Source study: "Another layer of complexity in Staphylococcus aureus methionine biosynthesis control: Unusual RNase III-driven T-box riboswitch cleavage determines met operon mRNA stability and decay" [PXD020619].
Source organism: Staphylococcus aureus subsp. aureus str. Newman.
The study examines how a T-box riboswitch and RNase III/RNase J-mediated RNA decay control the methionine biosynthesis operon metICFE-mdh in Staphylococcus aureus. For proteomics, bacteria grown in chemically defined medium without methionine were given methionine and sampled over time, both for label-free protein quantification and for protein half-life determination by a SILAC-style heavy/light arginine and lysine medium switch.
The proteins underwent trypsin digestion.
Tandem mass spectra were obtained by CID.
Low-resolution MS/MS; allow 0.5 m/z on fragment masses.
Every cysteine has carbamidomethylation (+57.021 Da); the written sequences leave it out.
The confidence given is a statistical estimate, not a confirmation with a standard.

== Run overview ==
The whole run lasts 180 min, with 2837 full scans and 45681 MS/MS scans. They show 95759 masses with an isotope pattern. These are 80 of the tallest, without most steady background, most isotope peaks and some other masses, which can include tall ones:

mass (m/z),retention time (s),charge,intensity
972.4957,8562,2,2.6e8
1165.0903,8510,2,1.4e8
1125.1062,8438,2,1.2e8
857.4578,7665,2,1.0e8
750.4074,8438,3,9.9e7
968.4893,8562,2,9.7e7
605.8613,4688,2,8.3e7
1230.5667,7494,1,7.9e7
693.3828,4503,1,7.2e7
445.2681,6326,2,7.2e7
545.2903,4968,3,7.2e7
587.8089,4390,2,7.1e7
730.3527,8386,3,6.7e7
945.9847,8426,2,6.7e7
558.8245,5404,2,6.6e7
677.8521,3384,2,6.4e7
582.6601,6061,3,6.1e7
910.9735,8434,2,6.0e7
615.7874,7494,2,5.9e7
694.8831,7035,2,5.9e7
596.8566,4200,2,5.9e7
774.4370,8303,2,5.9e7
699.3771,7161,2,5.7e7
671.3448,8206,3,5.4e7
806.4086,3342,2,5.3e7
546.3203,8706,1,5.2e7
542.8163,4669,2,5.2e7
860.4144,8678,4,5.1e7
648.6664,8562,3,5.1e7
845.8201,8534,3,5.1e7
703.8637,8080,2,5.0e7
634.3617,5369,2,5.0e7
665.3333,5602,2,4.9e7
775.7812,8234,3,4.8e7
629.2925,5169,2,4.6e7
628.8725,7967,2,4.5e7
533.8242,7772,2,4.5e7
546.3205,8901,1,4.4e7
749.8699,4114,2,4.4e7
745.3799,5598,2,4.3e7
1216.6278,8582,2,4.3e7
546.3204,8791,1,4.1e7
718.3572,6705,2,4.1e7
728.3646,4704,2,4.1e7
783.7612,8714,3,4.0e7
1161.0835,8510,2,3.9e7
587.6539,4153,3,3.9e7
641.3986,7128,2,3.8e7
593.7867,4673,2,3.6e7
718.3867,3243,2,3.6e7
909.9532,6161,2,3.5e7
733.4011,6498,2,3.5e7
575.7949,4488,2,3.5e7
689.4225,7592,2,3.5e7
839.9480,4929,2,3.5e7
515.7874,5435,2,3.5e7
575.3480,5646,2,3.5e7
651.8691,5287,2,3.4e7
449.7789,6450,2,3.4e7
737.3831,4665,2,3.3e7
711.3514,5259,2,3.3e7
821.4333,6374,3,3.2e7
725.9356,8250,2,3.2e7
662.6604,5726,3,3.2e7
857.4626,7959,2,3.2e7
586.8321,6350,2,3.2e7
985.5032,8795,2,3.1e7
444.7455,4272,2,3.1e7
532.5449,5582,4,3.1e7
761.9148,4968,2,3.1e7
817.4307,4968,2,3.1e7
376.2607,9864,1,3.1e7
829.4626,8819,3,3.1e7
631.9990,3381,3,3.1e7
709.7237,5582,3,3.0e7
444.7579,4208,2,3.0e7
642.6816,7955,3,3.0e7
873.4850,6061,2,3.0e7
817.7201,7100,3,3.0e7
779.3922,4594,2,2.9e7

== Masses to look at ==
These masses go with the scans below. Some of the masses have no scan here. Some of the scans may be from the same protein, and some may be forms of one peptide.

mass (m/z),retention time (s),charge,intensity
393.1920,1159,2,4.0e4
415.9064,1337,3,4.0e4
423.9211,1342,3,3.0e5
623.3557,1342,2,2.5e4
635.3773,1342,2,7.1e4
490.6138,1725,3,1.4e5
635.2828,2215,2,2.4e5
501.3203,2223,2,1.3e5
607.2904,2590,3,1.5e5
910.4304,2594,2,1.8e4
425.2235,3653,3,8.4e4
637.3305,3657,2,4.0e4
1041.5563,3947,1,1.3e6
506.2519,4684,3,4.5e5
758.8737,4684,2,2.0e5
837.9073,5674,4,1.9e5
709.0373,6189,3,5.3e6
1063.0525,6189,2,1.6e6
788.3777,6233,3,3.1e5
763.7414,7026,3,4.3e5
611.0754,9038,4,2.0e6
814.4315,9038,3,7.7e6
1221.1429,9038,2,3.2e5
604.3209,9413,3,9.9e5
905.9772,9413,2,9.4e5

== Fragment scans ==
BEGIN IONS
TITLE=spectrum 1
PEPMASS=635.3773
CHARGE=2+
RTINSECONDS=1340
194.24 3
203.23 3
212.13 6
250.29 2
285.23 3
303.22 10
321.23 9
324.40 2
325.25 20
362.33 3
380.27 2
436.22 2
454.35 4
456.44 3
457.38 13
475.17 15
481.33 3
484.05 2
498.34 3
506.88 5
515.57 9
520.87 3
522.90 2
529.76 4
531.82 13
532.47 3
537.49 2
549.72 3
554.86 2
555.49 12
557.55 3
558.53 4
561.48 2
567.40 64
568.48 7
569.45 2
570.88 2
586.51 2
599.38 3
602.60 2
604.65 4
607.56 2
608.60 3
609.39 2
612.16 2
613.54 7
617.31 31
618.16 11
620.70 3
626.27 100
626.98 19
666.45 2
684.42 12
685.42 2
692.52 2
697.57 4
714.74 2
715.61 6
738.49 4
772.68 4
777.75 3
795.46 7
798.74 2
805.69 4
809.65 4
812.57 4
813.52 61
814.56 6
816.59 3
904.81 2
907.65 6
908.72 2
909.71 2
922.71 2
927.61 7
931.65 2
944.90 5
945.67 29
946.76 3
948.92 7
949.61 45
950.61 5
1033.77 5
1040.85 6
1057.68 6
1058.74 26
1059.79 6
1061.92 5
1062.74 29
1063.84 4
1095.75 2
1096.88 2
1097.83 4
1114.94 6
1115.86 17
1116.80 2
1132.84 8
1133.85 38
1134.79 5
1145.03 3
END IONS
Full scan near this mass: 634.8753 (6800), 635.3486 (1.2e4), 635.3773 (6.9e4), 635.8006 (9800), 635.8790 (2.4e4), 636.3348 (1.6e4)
Suggested sequence: K(+8)AIK(+8)EETELGK(+8), high
Source protein: Adenylate kinase (adk, P65201)
Interpreted peaks: 212.13: y2, 325.25: y3, 454.35: y4, 555.49: y5, 684.42: y6, 813.52: y7, 949.61: y8, 1062.74: y9, 531.82: y9 2+, 1133.85: y10, 567.40: y10 2+, 321.23: b3, 457.38: b4, 586.51: b5, 715.61: b6, 816.59: b7, 945.67: b8, 1058.74: b9, 1115.86: b10, 194.24: y2-H2O, 537.49: y5-H2O, 666.45: y6-H2O, 795.46: y7-H2O, 931.65: y8-H2O, 303.22: b3-H2O, 697.57: b6-H2O, 927.61: b8-H2O, 626.27: parent-H2O 2+, 685.42: y6 isotope, 814.56: y7 isotope, 946.76: b8 isotope, 950.61: y8 isotope, 1059.79: b9 isotope, 1063.84: y9 isotope, 1134.79: y10 isotope

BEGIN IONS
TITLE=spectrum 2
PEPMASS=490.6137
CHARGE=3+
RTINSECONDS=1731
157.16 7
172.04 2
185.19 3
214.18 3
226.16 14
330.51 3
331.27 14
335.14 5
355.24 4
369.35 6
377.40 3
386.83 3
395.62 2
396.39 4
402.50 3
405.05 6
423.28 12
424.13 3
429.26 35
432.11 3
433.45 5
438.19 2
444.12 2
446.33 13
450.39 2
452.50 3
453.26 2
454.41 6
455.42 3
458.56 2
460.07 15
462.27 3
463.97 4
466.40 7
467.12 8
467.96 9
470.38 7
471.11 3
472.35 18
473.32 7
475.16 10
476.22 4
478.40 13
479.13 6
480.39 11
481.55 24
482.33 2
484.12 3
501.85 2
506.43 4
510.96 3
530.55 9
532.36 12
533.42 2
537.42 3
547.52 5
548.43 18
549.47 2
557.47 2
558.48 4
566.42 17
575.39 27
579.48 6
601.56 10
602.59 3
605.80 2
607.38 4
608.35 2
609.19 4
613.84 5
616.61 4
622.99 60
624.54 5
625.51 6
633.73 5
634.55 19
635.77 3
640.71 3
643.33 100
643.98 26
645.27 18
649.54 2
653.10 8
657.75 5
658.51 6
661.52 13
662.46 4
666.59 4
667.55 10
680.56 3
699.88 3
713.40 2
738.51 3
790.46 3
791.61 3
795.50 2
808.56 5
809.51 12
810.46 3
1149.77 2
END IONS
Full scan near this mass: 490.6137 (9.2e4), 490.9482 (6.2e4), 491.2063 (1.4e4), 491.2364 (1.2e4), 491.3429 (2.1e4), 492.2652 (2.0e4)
Suggested sequence: AIK(+8)EETELGK(+8)EAK(+8), high
Source protein: Adenylate kinase (adk, P65201)
Interpreted peaks: 226.16: y2, 355.24: y3, 548.43: y5, 661.52: y6, 331.27: y6 2+, 790.46: y7, 446.33: y8 2+, 1149.77: y10, 575.39: y10 2+, 643.33: y11 2+, 429.26: y11 3+, 467.12: y12 3+, 185.19: b2, 450.39: b4, 579.48: b5, 680.56: b6, 809.51: b7, 622.99: b11 2+, 530.55: y5-H2O, 566.42: y10-H2O 2+, 634.55: y11-H2O 2+, 481.55: b9-H2O 2+, 549.47: y5 isotope, 810.46: b7 isotope

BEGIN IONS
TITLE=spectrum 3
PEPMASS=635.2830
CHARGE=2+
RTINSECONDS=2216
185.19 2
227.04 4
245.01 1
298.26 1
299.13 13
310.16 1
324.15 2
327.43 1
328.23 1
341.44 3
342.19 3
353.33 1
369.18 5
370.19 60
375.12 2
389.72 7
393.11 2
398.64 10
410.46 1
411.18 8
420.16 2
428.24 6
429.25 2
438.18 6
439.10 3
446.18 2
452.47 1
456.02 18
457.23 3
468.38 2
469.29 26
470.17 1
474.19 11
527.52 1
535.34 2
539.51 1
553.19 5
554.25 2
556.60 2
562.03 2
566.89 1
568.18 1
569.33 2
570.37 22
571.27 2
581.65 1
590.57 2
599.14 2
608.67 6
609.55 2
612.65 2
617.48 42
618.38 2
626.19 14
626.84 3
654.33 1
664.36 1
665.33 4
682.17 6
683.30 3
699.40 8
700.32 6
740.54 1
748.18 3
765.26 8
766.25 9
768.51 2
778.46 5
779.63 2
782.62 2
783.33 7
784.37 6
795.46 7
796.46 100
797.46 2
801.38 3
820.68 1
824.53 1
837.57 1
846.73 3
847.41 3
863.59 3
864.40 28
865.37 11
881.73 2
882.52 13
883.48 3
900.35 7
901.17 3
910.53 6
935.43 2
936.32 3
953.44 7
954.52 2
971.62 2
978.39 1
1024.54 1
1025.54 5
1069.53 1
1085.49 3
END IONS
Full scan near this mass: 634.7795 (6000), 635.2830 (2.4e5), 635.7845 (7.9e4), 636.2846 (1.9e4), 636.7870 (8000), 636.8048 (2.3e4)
Suggested sequence: EDDNPETVANR(+10), high
Source protein: Adenylate kinase (adk, P65201)
Interpreted peaks: 185.19: y1, 299.13: y2, 370.19: y3, 469.29: y4, 570.37: y5, 699.40: y6, 796.46: y7, 398.64: y7 2+, 910.53: y8, 456.02: y8 2+, 1025.54: y9, 474.19: b4, 700.32: b6, 801.38: b7, 900.35: b8, 1085.49: b10, 778.46: y7-H2O, 227.04: b2-H2O, 342.19: b3-H2O, 553.19: b5-H2O, 682.17: b6-H2O, 783.33: b7-H2O, 882.52: b8-H2O, 953.44: b9-H2O, 626.19: parent-H2O 2+, 470.17: y4 isotope, 779.63: y7-H2O isotope, 797.46: y7 isotope, 901.17: b8 isotope, 954.52: b9-H2O isotope

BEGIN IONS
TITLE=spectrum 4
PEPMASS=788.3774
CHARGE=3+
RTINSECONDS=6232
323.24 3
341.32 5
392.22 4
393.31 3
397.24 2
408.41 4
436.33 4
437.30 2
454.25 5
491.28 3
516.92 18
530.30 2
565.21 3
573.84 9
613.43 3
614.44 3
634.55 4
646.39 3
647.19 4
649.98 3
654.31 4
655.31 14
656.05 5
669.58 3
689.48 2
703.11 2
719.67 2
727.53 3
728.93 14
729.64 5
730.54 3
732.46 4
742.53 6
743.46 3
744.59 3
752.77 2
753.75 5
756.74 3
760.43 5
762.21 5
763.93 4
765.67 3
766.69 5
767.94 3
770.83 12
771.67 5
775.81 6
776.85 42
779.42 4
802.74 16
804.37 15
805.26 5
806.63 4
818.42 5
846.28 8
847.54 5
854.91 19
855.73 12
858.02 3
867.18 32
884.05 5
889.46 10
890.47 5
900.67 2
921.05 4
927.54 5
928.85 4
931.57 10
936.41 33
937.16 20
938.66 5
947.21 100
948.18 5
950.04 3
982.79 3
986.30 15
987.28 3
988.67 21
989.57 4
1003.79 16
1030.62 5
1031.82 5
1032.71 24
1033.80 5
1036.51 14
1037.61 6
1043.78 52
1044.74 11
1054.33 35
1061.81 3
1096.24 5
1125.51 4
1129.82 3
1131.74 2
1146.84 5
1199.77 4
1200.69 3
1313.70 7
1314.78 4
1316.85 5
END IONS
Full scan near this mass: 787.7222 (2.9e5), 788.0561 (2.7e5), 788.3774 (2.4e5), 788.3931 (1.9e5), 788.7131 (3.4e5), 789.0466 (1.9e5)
Suggested sequence: QQTLCEFFYNPEGDTK(+8)LEK(+8), high
Source protein: Glycosyl transferase, group 1 family protein (NWMN_0527, A0A0H3KB58)
Interpreted peaks: 397.24: y3, 634.55: y5, 1032.71: y9, 516.92: y9 2+, 573.84: y10 2+, 655.31: y11 2+, 728.93: y12 2+, 802.74: y13 2+, 867.18: y14 2+, 947.21: y15 2+, 1003.79: y16 2+, 760.43: b6, 889.46: b7-H2O, 1036.51: b8-H2O, 770.83: b12-H2O 2+ or b12-NH3 2+, 1054.33: y17 2+ or b8, 1033.80: y9 isotope, 1037.61: b8-H2O isotope

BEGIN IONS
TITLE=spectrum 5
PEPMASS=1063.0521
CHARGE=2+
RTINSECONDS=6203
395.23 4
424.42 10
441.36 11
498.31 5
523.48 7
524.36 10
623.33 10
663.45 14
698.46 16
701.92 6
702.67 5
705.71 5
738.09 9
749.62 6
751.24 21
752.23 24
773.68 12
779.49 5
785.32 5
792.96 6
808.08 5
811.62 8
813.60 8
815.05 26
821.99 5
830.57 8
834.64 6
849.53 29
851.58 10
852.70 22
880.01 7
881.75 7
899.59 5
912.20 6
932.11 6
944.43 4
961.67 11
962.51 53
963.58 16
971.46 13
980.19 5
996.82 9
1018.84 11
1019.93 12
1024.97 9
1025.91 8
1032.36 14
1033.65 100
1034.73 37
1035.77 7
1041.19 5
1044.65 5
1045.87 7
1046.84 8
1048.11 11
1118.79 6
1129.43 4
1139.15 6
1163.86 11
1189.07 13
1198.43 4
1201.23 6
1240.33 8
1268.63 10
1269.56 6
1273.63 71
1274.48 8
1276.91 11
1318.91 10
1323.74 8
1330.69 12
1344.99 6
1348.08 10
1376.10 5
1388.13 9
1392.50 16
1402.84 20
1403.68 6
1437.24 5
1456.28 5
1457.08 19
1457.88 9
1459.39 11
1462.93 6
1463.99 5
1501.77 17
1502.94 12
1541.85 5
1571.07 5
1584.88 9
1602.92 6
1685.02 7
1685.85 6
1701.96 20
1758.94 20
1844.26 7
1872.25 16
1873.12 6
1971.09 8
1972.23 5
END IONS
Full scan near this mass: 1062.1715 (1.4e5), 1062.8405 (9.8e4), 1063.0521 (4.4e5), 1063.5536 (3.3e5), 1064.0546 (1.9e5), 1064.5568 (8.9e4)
Suggested sequence: SYMDR(+10)GELVPDEVTVGIVK(+8), high
Source protein: Adenylate kinase (adk, P65201)
Interpreted peaks: 424.42: y4, 523.48: y5, 852.70: y8, 1163.86: y11, 1276.91: y12, 1462.93: y14, 815.05: y15 2+, 1019.93: y18 2+, 663.45: b5, 849.53: b7, 962.51: b8, 1273.63: b11, 1402.84: b12, 1501.77: b13, 1602.92: b14, 1701.96: b15, 851.58: b15 2+, 1758.94: b16, 1872.25: b17, 1971.09: b18, 705.71: y7-H2O, 834.64: y8-H2O, 1046.84: y10-H2O, 944.43: b8-H2O, 1044.65: b9-NH3, 1584.88: b14-H2O, 1685.02: b15-NH3, 1033.65: a9, 963.58: b8 isotope, 1274.48: b11 isotope, 1403.68: b12 isotope, 1463.99: y14 isotope, 1502.94: b13 isotope, 1685.85: b15-NH3 isotope, 1873.12: b17 isotope, 1972.23: b18 isotope

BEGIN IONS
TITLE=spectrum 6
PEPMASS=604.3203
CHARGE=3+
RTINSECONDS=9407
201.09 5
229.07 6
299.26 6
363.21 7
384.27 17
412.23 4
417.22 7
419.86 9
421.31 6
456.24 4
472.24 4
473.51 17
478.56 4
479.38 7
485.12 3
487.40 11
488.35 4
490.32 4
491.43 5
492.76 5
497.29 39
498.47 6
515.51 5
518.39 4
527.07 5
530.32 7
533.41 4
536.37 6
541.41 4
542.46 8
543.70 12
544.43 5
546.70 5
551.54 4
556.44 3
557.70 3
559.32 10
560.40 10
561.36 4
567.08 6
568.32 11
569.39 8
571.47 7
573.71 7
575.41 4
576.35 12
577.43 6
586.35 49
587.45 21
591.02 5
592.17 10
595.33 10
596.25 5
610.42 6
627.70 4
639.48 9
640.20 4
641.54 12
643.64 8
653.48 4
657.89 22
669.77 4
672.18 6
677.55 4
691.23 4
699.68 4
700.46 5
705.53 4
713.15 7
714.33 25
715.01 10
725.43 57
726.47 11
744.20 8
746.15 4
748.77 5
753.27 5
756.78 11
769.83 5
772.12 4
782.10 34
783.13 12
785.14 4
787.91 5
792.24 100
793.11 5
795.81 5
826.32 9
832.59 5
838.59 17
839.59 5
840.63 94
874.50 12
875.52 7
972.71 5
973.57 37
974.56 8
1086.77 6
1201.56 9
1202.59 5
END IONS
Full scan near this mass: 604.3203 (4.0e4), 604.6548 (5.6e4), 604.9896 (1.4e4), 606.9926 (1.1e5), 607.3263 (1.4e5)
Suggested sequence: DISDVTKDVIDILDHL, high
Source protein: Adenylate kinase (adk, P65201)
Interpreted peaks: 384.27: y3, 497.29: y4, 610.42: y5, 725.43: y6, 838.59: y7, 419.86: y7 2+, 591.02: y10 2+, 641.54: y11 2+, 792.24: y14 2+, 530.32: b5, 874.50: b8, 973.57: b9, 487.40: b9 2+, 1086.77: b10, 543.70: b10 2+, 1201.56: b11, 657.89: b12 2+, 714.33: b13 2+, 772.12: b14 2+, 840.63: b15 2+, 479.38: y4-H2O, 498.47: y4 isotope, 726.47: y6 isotope, 839.59: y7 isotope, 875.52: b8 isotope, 974.56: b9 isotope, 1202.59: b11 isotope

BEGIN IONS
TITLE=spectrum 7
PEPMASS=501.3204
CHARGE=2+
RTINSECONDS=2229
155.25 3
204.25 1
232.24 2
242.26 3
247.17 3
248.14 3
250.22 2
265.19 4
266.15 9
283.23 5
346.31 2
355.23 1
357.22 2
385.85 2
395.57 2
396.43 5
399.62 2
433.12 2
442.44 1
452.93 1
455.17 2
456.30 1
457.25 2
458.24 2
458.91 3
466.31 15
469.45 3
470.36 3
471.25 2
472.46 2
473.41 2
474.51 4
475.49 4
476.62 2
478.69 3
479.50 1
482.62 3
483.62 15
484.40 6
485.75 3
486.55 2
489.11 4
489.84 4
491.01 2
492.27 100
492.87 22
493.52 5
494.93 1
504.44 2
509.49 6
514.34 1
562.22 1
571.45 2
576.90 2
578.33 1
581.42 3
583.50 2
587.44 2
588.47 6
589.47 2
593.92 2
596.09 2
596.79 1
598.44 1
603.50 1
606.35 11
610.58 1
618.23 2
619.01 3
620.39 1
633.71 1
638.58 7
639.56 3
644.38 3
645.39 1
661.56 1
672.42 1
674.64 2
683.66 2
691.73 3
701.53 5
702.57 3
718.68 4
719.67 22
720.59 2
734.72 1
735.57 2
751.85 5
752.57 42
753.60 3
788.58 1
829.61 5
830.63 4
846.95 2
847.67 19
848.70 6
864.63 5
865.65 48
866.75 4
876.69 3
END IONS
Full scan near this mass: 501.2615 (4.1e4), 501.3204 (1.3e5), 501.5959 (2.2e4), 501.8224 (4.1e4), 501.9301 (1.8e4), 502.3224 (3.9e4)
Suggested sequence: K(+8)LNELIQK(+8), high
Source protein: Glycosyl transferase, group 1 family protein (NWMN_0527, A0A0H3KB58)
Interpreted peaks: 155.25: y1, 283.23: y2, 396.43: y3, 509.49: y4, 638.58: y5, 752.57: y6, 865.65: y7, 493.52: b4, 606.35: b5, 719.67: b6, 847.67: b7, 266.15: y2-NH3, 735.57: y6-NH3, 232.24: b2-H2O, 475.49: b4-H2O, 588.47: b5-H2O, 701.53: b6-H2O, 829.61: b7-H2O, 492.27: parent-H2O 2+, 639.56: y5 isotope, 720.59: b6 isotope, 753.60: y6 isotope, 866.75: y7 isotope

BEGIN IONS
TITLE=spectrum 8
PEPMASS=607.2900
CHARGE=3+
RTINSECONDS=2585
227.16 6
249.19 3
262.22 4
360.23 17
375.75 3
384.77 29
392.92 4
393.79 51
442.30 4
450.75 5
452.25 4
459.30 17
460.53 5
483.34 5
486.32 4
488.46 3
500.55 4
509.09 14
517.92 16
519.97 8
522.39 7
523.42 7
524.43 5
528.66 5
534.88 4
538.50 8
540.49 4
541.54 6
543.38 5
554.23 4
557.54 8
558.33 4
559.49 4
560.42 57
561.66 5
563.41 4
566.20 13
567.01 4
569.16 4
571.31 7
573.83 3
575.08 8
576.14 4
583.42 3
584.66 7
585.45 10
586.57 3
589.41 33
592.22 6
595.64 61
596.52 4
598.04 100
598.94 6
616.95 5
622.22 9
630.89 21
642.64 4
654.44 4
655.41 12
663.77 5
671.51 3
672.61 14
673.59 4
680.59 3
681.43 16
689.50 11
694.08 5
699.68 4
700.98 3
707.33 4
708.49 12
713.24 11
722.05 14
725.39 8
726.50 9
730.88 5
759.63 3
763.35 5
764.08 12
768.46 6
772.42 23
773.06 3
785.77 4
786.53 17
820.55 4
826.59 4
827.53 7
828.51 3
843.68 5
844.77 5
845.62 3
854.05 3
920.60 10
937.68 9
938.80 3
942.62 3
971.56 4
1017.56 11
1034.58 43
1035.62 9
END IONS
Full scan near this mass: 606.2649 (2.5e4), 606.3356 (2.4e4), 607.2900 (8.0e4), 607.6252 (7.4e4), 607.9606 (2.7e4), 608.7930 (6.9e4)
Suggested sequence: LYQREDDNPETVANR, high
Source protein: Adenylate kinase (adk, P65201)
Interpreted peaks: 360.23: y3, 459.30: y4, 560.42: y5, 689.50: y6, 786.53: y7, 393.79: y7 2+, 708.49: y12 2+, 772.42: y13 2+, 920.60: b7, 1034.58: b8, 517.92: b8 2+, 681.43: b11 2+, 384.77: y7-H2O 2+, 1017.56: b8-NH3, 722.05: b12-H2O 2+, 557.54: b9-H2O 2+ or y10-NH3 2+, 566.20: y10 2+ or b9 2+, 1035.62: b8 isotope

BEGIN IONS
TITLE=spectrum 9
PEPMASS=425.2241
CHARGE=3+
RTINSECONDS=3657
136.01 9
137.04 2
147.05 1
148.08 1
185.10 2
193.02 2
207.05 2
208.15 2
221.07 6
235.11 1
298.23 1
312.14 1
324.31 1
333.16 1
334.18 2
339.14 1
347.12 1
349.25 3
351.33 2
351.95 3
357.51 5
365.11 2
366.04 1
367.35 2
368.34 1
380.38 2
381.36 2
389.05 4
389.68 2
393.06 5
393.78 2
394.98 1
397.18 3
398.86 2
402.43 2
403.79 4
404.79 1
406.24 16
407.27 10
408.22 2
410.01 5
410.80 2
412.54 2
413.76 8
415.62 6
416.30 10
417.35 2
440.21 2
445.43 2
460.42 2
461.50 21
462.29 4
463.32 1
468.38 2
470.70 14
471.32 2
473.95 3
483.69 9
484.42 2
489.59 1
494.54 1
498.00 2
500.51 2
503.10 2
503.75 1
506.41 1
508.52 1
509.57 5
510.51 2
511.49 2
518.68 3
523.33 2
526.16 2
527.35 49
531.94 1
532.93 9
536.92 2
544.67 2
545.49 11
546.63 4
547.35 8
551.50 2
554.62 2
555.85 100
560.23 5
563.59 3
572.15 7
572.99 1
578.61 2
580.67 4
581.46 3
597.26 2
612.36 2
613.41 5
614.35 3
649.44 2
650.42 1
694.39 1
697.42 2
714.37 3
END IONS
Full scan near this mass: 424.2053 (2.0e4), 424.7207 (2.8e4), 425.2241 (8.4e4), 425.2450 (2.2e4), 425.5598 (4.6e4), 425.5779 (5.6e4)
Suggested sequence: YGLENHVYLR(+10), high
Source protein: Glycosyl transferase, group 1 family protein (NWMN_0527, A0A0H3KB58)
Interpreted peaks: 461.50: y3, 406.24: y6 2+, 470.70: y7 2+, 527.35: y8 2+, 555.85: y9 2+, 221.07: b2, 714.37: b6, 545.49: b9 2+, 136.01: immonium Y

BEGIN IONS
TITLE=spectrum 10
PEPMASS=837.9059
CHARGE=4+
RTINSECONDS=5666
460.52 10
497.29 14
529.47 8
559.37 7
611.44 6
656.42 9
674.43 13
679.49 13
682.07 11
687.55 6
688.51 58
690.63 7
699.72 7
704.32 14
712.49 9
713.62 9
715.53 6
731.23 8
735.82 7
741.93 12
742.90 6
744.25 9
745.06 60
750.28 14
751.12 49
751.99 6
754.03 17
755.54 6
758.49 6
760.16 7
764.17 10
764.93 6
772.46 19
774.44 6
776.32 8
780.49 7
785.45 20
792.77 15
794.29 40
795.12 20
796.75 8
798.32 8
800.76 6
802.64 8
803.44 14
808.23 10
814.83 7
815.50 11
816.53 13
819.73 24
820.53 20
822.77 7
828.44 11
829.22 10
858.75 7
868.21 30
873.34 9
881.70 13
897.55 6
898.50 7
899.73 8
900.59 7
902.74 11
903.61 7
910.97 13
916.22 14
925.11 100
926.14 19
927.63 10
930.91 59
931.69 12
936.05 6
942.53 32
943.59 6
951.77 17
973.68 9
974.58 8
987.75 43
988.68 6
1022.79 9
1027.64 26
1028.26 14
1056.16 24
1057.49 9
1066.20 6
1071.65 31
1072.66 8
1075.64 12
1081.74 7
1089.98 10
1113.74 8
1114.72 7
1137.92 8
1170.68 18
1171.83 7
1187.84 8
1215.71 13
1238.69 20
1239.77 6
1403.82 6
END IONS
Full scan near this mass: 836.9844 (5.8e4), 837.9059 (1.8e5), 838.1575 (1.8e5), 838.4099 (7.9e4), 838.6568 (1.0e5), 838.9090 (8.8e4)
Suggested sequence: R(+10)ICESCGTTYHLVFNPPK(+8)VEGICDIDGGK(+8), high
Source protein: Adenylate kinase (adk, P65201)
Interpreted peaks: 497.29: y5, 772.46: y7, 942.53: y9, 1071.65: y10, 1170.68: y11, 1403.82: y13, 751.12: y14 2+, 808.23: y15 2+, 881.70: y16 2+, 930.91: y17 2+, 987.75: y18 2+, 1056.16: y19 2+, 1137.92: y20 2+, 656.42: b5, 816.53: b6, 1075.64: b9, 688.51: b11 2+, 745.06: b12 2+, 794.29: b13 2+, 868.21: b14 2+, 925.11: b15 2+, 973.68: b16 2+, 916.22: b15-H2O 2+, 1238.69: b10 or y22 2+, 943.59: y9 isotope, 1072.66: y10 isotope, 1171.83: y11 isotope

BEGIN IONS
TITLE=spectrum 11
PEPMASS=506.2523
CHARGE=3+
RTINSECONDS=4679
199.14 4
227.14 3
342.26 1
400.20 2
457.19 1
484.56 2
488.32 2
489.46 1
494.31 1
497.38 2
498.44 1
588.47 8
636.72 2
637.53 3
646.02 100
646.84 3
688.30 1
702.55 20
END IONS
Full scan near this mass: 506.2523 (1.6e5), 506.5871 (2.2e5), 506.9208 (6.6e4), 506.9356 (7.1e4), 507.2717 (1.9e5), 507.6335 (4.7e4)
Suggested sequence: ILDYVNHFDSQR(+10), fairly high
Source protein: Glycosyl transferase, group 1 family protein (NWMN_0527, A0A0H3KB58)
Interpreted peaks: 588.47: y9 2+, 646.02: y10 2+, 702.55: y11 2+, 227.14: b2, 497.38: y4-H2O, 199.14: a2

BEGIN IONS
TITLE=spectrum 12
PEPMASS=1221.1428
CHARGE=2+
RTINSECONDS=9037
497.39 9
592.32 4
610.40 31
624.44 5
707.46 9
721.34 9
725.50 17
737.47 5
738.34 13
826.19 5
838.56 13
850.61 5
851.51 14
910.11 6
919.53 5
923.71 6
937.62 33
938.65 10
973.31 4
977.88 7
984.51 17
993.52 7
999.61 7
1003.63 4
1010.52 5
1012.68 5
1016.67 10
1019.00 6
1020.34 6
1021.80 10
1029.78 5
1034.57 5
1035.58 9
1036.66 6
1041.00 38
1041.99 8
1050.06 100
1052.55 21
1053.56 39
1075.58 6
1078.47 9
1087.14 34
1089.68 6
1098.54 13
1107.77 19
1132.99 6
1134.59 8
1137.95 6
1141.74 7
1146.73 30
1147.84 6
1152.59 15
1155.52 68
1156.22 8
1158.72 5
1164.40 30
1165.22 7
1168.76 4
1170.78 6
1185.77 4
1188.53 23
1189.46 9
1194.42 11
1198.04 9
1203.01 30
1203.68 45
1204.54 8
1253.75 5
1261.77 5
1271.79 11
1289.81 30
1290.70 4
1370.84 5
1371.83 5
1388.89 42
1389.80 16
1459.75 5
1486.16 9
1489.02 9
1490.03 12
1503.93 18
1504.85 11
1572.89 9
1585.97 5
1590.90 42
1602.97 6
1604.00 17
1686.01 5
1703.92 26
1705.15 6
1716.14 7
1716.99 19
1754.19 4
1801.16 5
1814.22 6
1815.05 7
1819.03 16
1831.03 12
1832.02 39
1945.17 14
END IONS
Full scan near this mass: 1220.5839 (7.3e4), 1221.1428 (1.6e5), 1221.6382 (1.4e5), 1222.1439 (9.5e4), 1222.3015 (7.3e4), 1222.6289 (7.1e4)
Compared with scan 6, this peptide measures about 630.33 Da heavier. Shared peaks include scan 6's y4, y5, y6 and y7. Moved by the same mass, divided by the ion's charge: that scan's b8 to 1504.85 (b14 here), b9 to 1604.00 (b15 here), b10 to 1716.99 (b16 here), b11 to 1832.02 (b17 here), b14 2+ to 1087.14 (b20 2+ here).
Suggested sequence: NIDGSK(+8)DISDVTK(+8)DVIDILDHL, high
Source protein: Adenylate kinase (adk, P65201)
Interpreted peaks: 497.39: y4, 610.40: y5, 725.50: y6, 838.56: y7, 937.62: y8, 1052.55: y9, 1289.81: y11, 1388.89: y12, 1503.93: y13, 1590.90: y14, 1703.92: y15, 1819.03: y16, 910.11: y16 2+, 1021.80: y18 2+, 1050.06: y19 2+, 1107.77: y20 2+, 1164.40: y21 2+, 738.34: b7, 851.51: b8, 1053.56: b10, 1152.59: b11, 1253.75: b12, 1504.85: b14, 1604.00: b15, 1716.99: b16, 1832.02: b17, 1945.17: b18, 1087.14: b20 2+, 707.46: y6-H2O, 919.53: y8-H2O, 1034.57: y9-H2O, 1170.78: y10-H2O, 1271.79: y11-H2O, 1370.84: y12-H2O, 1572.89: y14-H2O, 1686.01: y15-H2O, 1801.16: y16-H2O, 1012.68: y18-H2O 2+, 721.34: b7-NH3, 1035.58: b10-H2O, 1134.59: b11-H2O, 1585.97: b15-H2O, 1290.70: y11 isotope

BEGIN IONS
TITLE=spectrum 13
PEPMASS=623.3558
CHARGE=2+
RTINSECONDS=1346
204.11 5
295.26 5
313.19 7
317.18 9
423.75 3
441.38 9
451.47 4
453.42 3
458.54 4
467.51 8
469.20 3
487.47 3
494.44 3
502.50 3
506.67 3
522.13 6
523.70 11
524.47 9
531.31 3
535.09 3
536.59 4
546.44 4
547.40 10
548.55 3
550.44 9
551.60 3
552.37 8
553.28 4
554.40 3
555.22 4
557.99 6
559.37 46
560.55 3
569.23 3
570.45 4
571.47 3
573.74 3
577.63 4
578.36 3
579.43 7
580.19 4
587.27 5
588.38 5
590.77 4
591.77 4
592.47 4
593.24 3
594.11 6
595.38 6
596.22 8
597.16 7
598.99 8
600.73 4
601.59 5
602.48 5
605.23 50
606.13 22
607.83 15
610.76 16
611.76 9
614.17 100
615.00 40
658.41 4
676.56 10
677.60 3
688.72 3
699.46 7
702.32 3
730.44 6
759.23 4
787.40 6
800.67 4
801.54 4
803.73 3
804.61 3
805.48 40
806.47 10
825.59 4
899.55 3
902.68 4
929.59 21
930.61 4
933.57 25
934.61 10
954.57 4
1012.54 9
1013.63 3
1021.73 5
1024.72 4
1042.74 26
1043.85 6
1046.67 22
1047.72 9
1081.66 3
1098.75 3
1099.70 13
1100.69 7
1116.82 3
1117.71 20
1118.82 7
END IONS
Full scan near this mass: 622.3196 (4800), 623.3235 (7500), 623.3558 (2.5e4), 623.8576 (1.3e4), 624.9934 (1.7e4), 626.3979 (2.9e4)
Suggested sequence: KAIKEETELGK, high
Source protein: Adenylate kinase (adk, P65201)
Interpreted peaks: 317.18: y3, 547.40: y5, 676.56: y6, 805.48: y7, 933.57: y8, 1046.67: y9, 1117.71: y10, 559.37: y10 2+, 441.38: b4, 570.45: b5, 699.46: b6, 800.67: b7, 929.59: b8, 1042.74: b9, 1099.70: b10, 658.41: y6-H2O, 295.26: b3-H2O, 552.37: b5-H2O, 1024.72: b9-H2O, 1081.66: b10-H2O, 550.44: b10 2+ or y10-H2O 2+, 614.17: parent-H2O 2+, 548.55: y5 isotope, 553.28: b5-H2O isotope, 677.60: y6 isotope, 806.47: y7 isotope, 930.61: b8 isotope, 934.61: y8 isotope, 1043.85: b9 isotope, 1047.72: y9 isotope, 1118.82: y10 isotope

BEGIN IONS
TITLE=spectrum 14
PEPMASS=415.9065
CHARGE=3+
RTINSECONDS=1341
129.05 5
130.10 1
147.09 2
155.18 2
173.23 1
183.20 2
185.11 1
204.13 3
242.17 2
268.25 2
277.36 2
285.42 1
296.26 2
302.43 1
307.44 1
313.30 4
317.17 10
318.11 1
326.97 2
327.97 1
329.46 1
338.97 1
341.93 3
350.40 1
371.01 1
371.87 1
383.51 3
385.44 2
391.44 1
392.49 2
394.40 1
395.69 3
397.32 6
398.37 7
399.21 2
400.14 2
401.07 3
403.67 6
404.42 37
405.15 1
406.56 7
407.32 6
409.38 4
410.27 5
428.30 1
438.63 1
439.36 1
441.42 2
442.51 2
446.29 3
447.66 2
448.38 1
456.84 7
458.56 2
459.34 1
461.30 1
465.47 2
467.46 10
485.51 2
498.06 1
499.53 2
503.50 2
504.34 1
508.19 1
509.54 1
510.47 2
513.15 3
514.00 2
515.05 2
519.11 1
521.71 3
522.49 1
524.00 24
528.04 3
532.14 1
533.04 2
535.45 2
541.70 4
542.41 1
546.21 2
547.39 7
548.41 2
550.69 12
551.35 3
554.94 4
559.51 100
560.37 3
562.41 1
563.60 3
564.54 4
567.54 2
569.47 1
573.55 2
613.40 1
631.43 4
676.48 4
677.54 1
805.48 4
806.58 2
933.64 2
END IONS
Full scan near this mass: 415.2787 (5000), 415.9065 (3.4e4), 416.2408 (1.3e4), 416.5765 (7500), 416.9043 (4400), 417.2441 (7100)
Same neutral mass as scan 13, in a different charge state and at about the same time. Recurring here: that scan's y3, y5, y6, y7 and y10 2+.
Suggested sequence: KAIKEETELGK, high
Source protein: Adenylate kinase (adk, P65201)
Interpreted peaks: 204.13: y2, 317.17: y3, 446.29: y4, 547.39: y5, 676.48: y6, 805.48: y7, 467.46: y8 2+, 524.00: y9 2+, 559.51: y10 2+, 313.30: b3, 550.69: b10 2+ or y10-H2O 2+, 548.41: y5 isotope, 677.54: y6 isotope, 806.58: y7 isotope

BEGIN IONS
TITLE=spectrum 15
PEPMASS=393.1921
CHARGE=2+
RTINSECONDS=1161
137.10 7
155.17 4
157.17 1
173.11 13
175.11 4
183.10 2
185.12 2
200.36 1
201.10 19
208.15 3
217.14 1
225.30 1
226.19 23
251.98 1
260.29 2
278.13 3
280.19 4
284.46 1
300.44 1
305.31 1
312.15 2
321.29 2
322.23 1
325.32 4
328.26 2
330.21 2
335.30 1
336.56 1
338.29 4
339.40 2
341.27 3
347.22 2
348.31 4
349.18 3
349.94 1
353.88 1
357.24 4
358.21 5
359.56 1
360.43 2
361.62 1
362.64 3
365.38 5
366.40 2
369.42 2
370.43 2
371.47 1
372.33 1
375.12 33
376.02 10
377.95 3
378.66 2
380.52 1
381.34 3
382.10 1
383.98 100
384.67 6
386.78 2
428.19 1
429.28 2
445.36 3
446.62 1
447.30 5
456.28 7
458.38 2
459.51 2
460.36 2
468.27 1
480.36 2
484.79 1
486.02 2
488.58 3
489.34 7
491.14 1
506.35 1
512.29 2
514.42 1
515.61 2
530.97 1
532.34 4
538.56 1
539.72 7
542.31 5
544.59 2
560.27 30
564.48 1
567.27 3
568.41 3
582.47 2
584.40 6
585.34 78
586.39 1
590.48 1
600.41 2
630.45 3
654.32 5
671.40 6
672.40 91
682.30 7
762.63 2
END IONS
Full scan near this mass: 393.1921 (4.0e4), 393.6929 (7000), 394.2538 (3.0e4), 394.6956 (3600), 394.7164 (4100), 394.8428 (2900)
Suggested sequence: ISEDDAK(+8), high
Source protein: Adenylate kinase (adk, P65201)
Interpreted peaks: 155.17: y1, 226.19: y2, 341.27: y3, 456.28: y4, 585.34: y5, 672.40: y6, 201.10: b2, 445.36: b4, 560.27: b5, 567.27: y5-H2O, 654.32: y6-H2O, 312.15: b3-H2O, 542.31: b5-H2O, 173.11: a2, 383.98: parent-H2O 2+, 586.39: y5 isotope

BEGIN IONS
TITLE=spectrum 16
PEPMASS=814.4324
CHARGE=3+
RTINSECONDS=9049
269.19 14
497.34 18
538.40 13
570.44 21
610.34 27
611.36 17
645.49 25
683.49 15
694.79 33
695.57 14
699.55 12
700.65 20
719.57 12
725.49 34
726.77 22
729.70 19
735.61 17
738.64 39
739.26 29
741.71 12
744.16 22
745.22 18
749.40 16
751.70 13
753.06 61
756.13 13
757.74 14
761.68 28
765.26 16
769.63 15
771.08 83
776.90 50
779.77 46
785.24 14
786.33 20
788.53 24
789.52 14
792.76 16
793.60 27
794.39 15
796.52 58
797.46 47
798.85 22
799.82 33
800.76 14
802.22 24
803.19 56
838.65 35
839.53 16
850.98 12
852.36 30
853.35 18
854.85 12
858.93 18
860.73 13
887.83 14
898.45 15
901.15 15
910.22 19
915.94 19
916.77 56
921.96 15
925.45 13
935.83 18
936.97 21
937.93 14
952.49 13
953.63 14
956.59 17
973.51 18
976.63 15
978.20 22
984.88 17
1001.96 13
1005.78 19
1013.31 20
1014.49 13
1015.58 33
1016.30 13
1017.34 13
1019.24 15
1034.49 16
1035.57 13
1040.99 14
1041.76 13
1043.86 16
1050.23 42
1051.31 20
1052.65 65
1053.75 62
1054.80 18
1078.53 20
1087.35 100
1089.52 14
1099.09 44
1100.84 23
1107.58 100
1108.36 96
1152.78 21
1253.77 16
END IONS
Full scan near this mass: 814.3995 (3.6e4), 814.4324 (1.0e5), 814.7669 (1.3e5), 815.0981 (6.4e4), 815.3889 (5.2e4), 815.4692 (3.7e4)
Same neutral mass as scan 12, at another charge and at about the same time. Recurring here: that scan's y4, y5, y6, y7, y9, y16 2+, y19 2+ and y20 2+.
Suggested sequence: NIDGSK(+8)DISDVTK(+8)DVIDILDHL, high
Source protein: Adenylate kinase (adk, P65201)
Interpreted peaks: 269.19: y2, 497.34: y4, 610.34: y5, 725.49: y6, 838.65: y7, 1052.65: y9, 645.49: y11 2+, 852.36: y15 2+, 910.22: y16 2+, 978.20: y17 2+, 1050.23: y19 2+, 1107.58: y20 2+, 776.90: y21 3+, 738.64: b7, 1152.78: b11, 1253.77: b12, 916.77: b17 2+, 1087.35: b20 2+, 771.08: b21 3+, 839.53: y7 isotope

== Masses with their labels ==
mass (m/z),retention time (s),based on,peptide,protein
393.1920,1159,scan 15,ISEDDAK(+8),adk
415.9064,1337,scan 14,KAIKEETELGK,adk
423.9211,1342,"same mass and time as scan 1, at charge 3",K(+8)AIK(+8)EETELGK(+8),adk
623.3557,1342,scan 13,KAIKEETELGK,adk
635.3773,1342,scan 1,K(+8)AIK(+8)EETELGK(+8),adk
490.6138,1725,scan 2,AIK(+8)EETELGK(+8)EAK(+8),adk
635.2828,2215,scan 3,EDDNPETVANR(+10),adk
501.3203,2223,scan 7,K(+8)LNELIQK(+8),"Glycosyl transferase, group 1 family protein (A0A0H3KB58)"
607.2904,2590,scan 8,LYQREDDNPETVANR,adk
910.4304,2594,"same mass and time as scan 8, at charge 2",LYQREDDNPETVANR,adk
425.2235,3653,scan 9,YGLENHVYLR(+10),"Glycosyl transferase, group 1 family protein (A0A0H3KB58)"
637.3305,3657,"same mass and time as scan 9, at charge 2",YGLENHVYLR(+10),"Glycosyl transferase, group 1 family protein (A0A0H3KB58)"
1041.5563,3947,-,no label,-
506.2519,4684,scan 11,ILDYVNHFDSQR(+10),"Glycosyl transferase, group 1 family protein (A0A0H3KB58)"
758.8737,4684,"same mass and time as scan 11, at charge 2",ILDYVNHFDSQR(+10),"Glycosyl transferase, group 1 family protein (A0A0H3KB58)"
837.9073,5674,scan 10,R(+10)ICESCGTTYHLVFNPPK(+8)VEGICDIDGGK(+8),adk
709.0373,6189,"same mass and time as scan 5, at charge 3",SYMDR(+10)GELVPDEVTVGIVK(+8),adk
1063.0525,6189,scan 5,SYMDR(+10)GELVPDEVTVGIVK(+8),adk
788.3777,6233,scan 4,QQTLCEFFYNPEGDTK(+8)LEK(+8),"Glycosyl transferase, group 1 family protein (A0A0H3KB58)"
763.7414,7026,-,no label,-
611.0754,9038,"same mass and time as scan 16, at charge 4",NIDGSK(+8)DISDVTK(+8)DVIDILDHL,adk
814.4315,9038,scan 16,NIDGSK(+8)DISDVTK(+8)DVIDILDHL,adk
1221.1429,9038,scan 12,NIDGSK(+8)DISDVTK(+8)DVIDILDHL,adk
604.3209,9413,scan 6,DISDVTKDVIDILDHL,adk
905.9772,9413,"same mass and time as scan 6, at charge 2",DISDVTKDVIDILDHL,adk

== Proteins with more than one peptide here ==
- Scans 1, 2, 3, 5, 6, 8, 10, 12, 13, 14, 15 and 16: 9 peptides of Adenylate kinase (adk, P65201). These scans cover residues 37-69, 72-78, 128-171 and 194-215 of its 215 residues.
- Scans 4, 7, 9 and 11: 4 peptides of Glycosyl transferase, group 1 family protein (NWMN_0527, A0A0H3KB58). These scans cover residues 121-132, 156-174 and 366-383 of its 496 residues.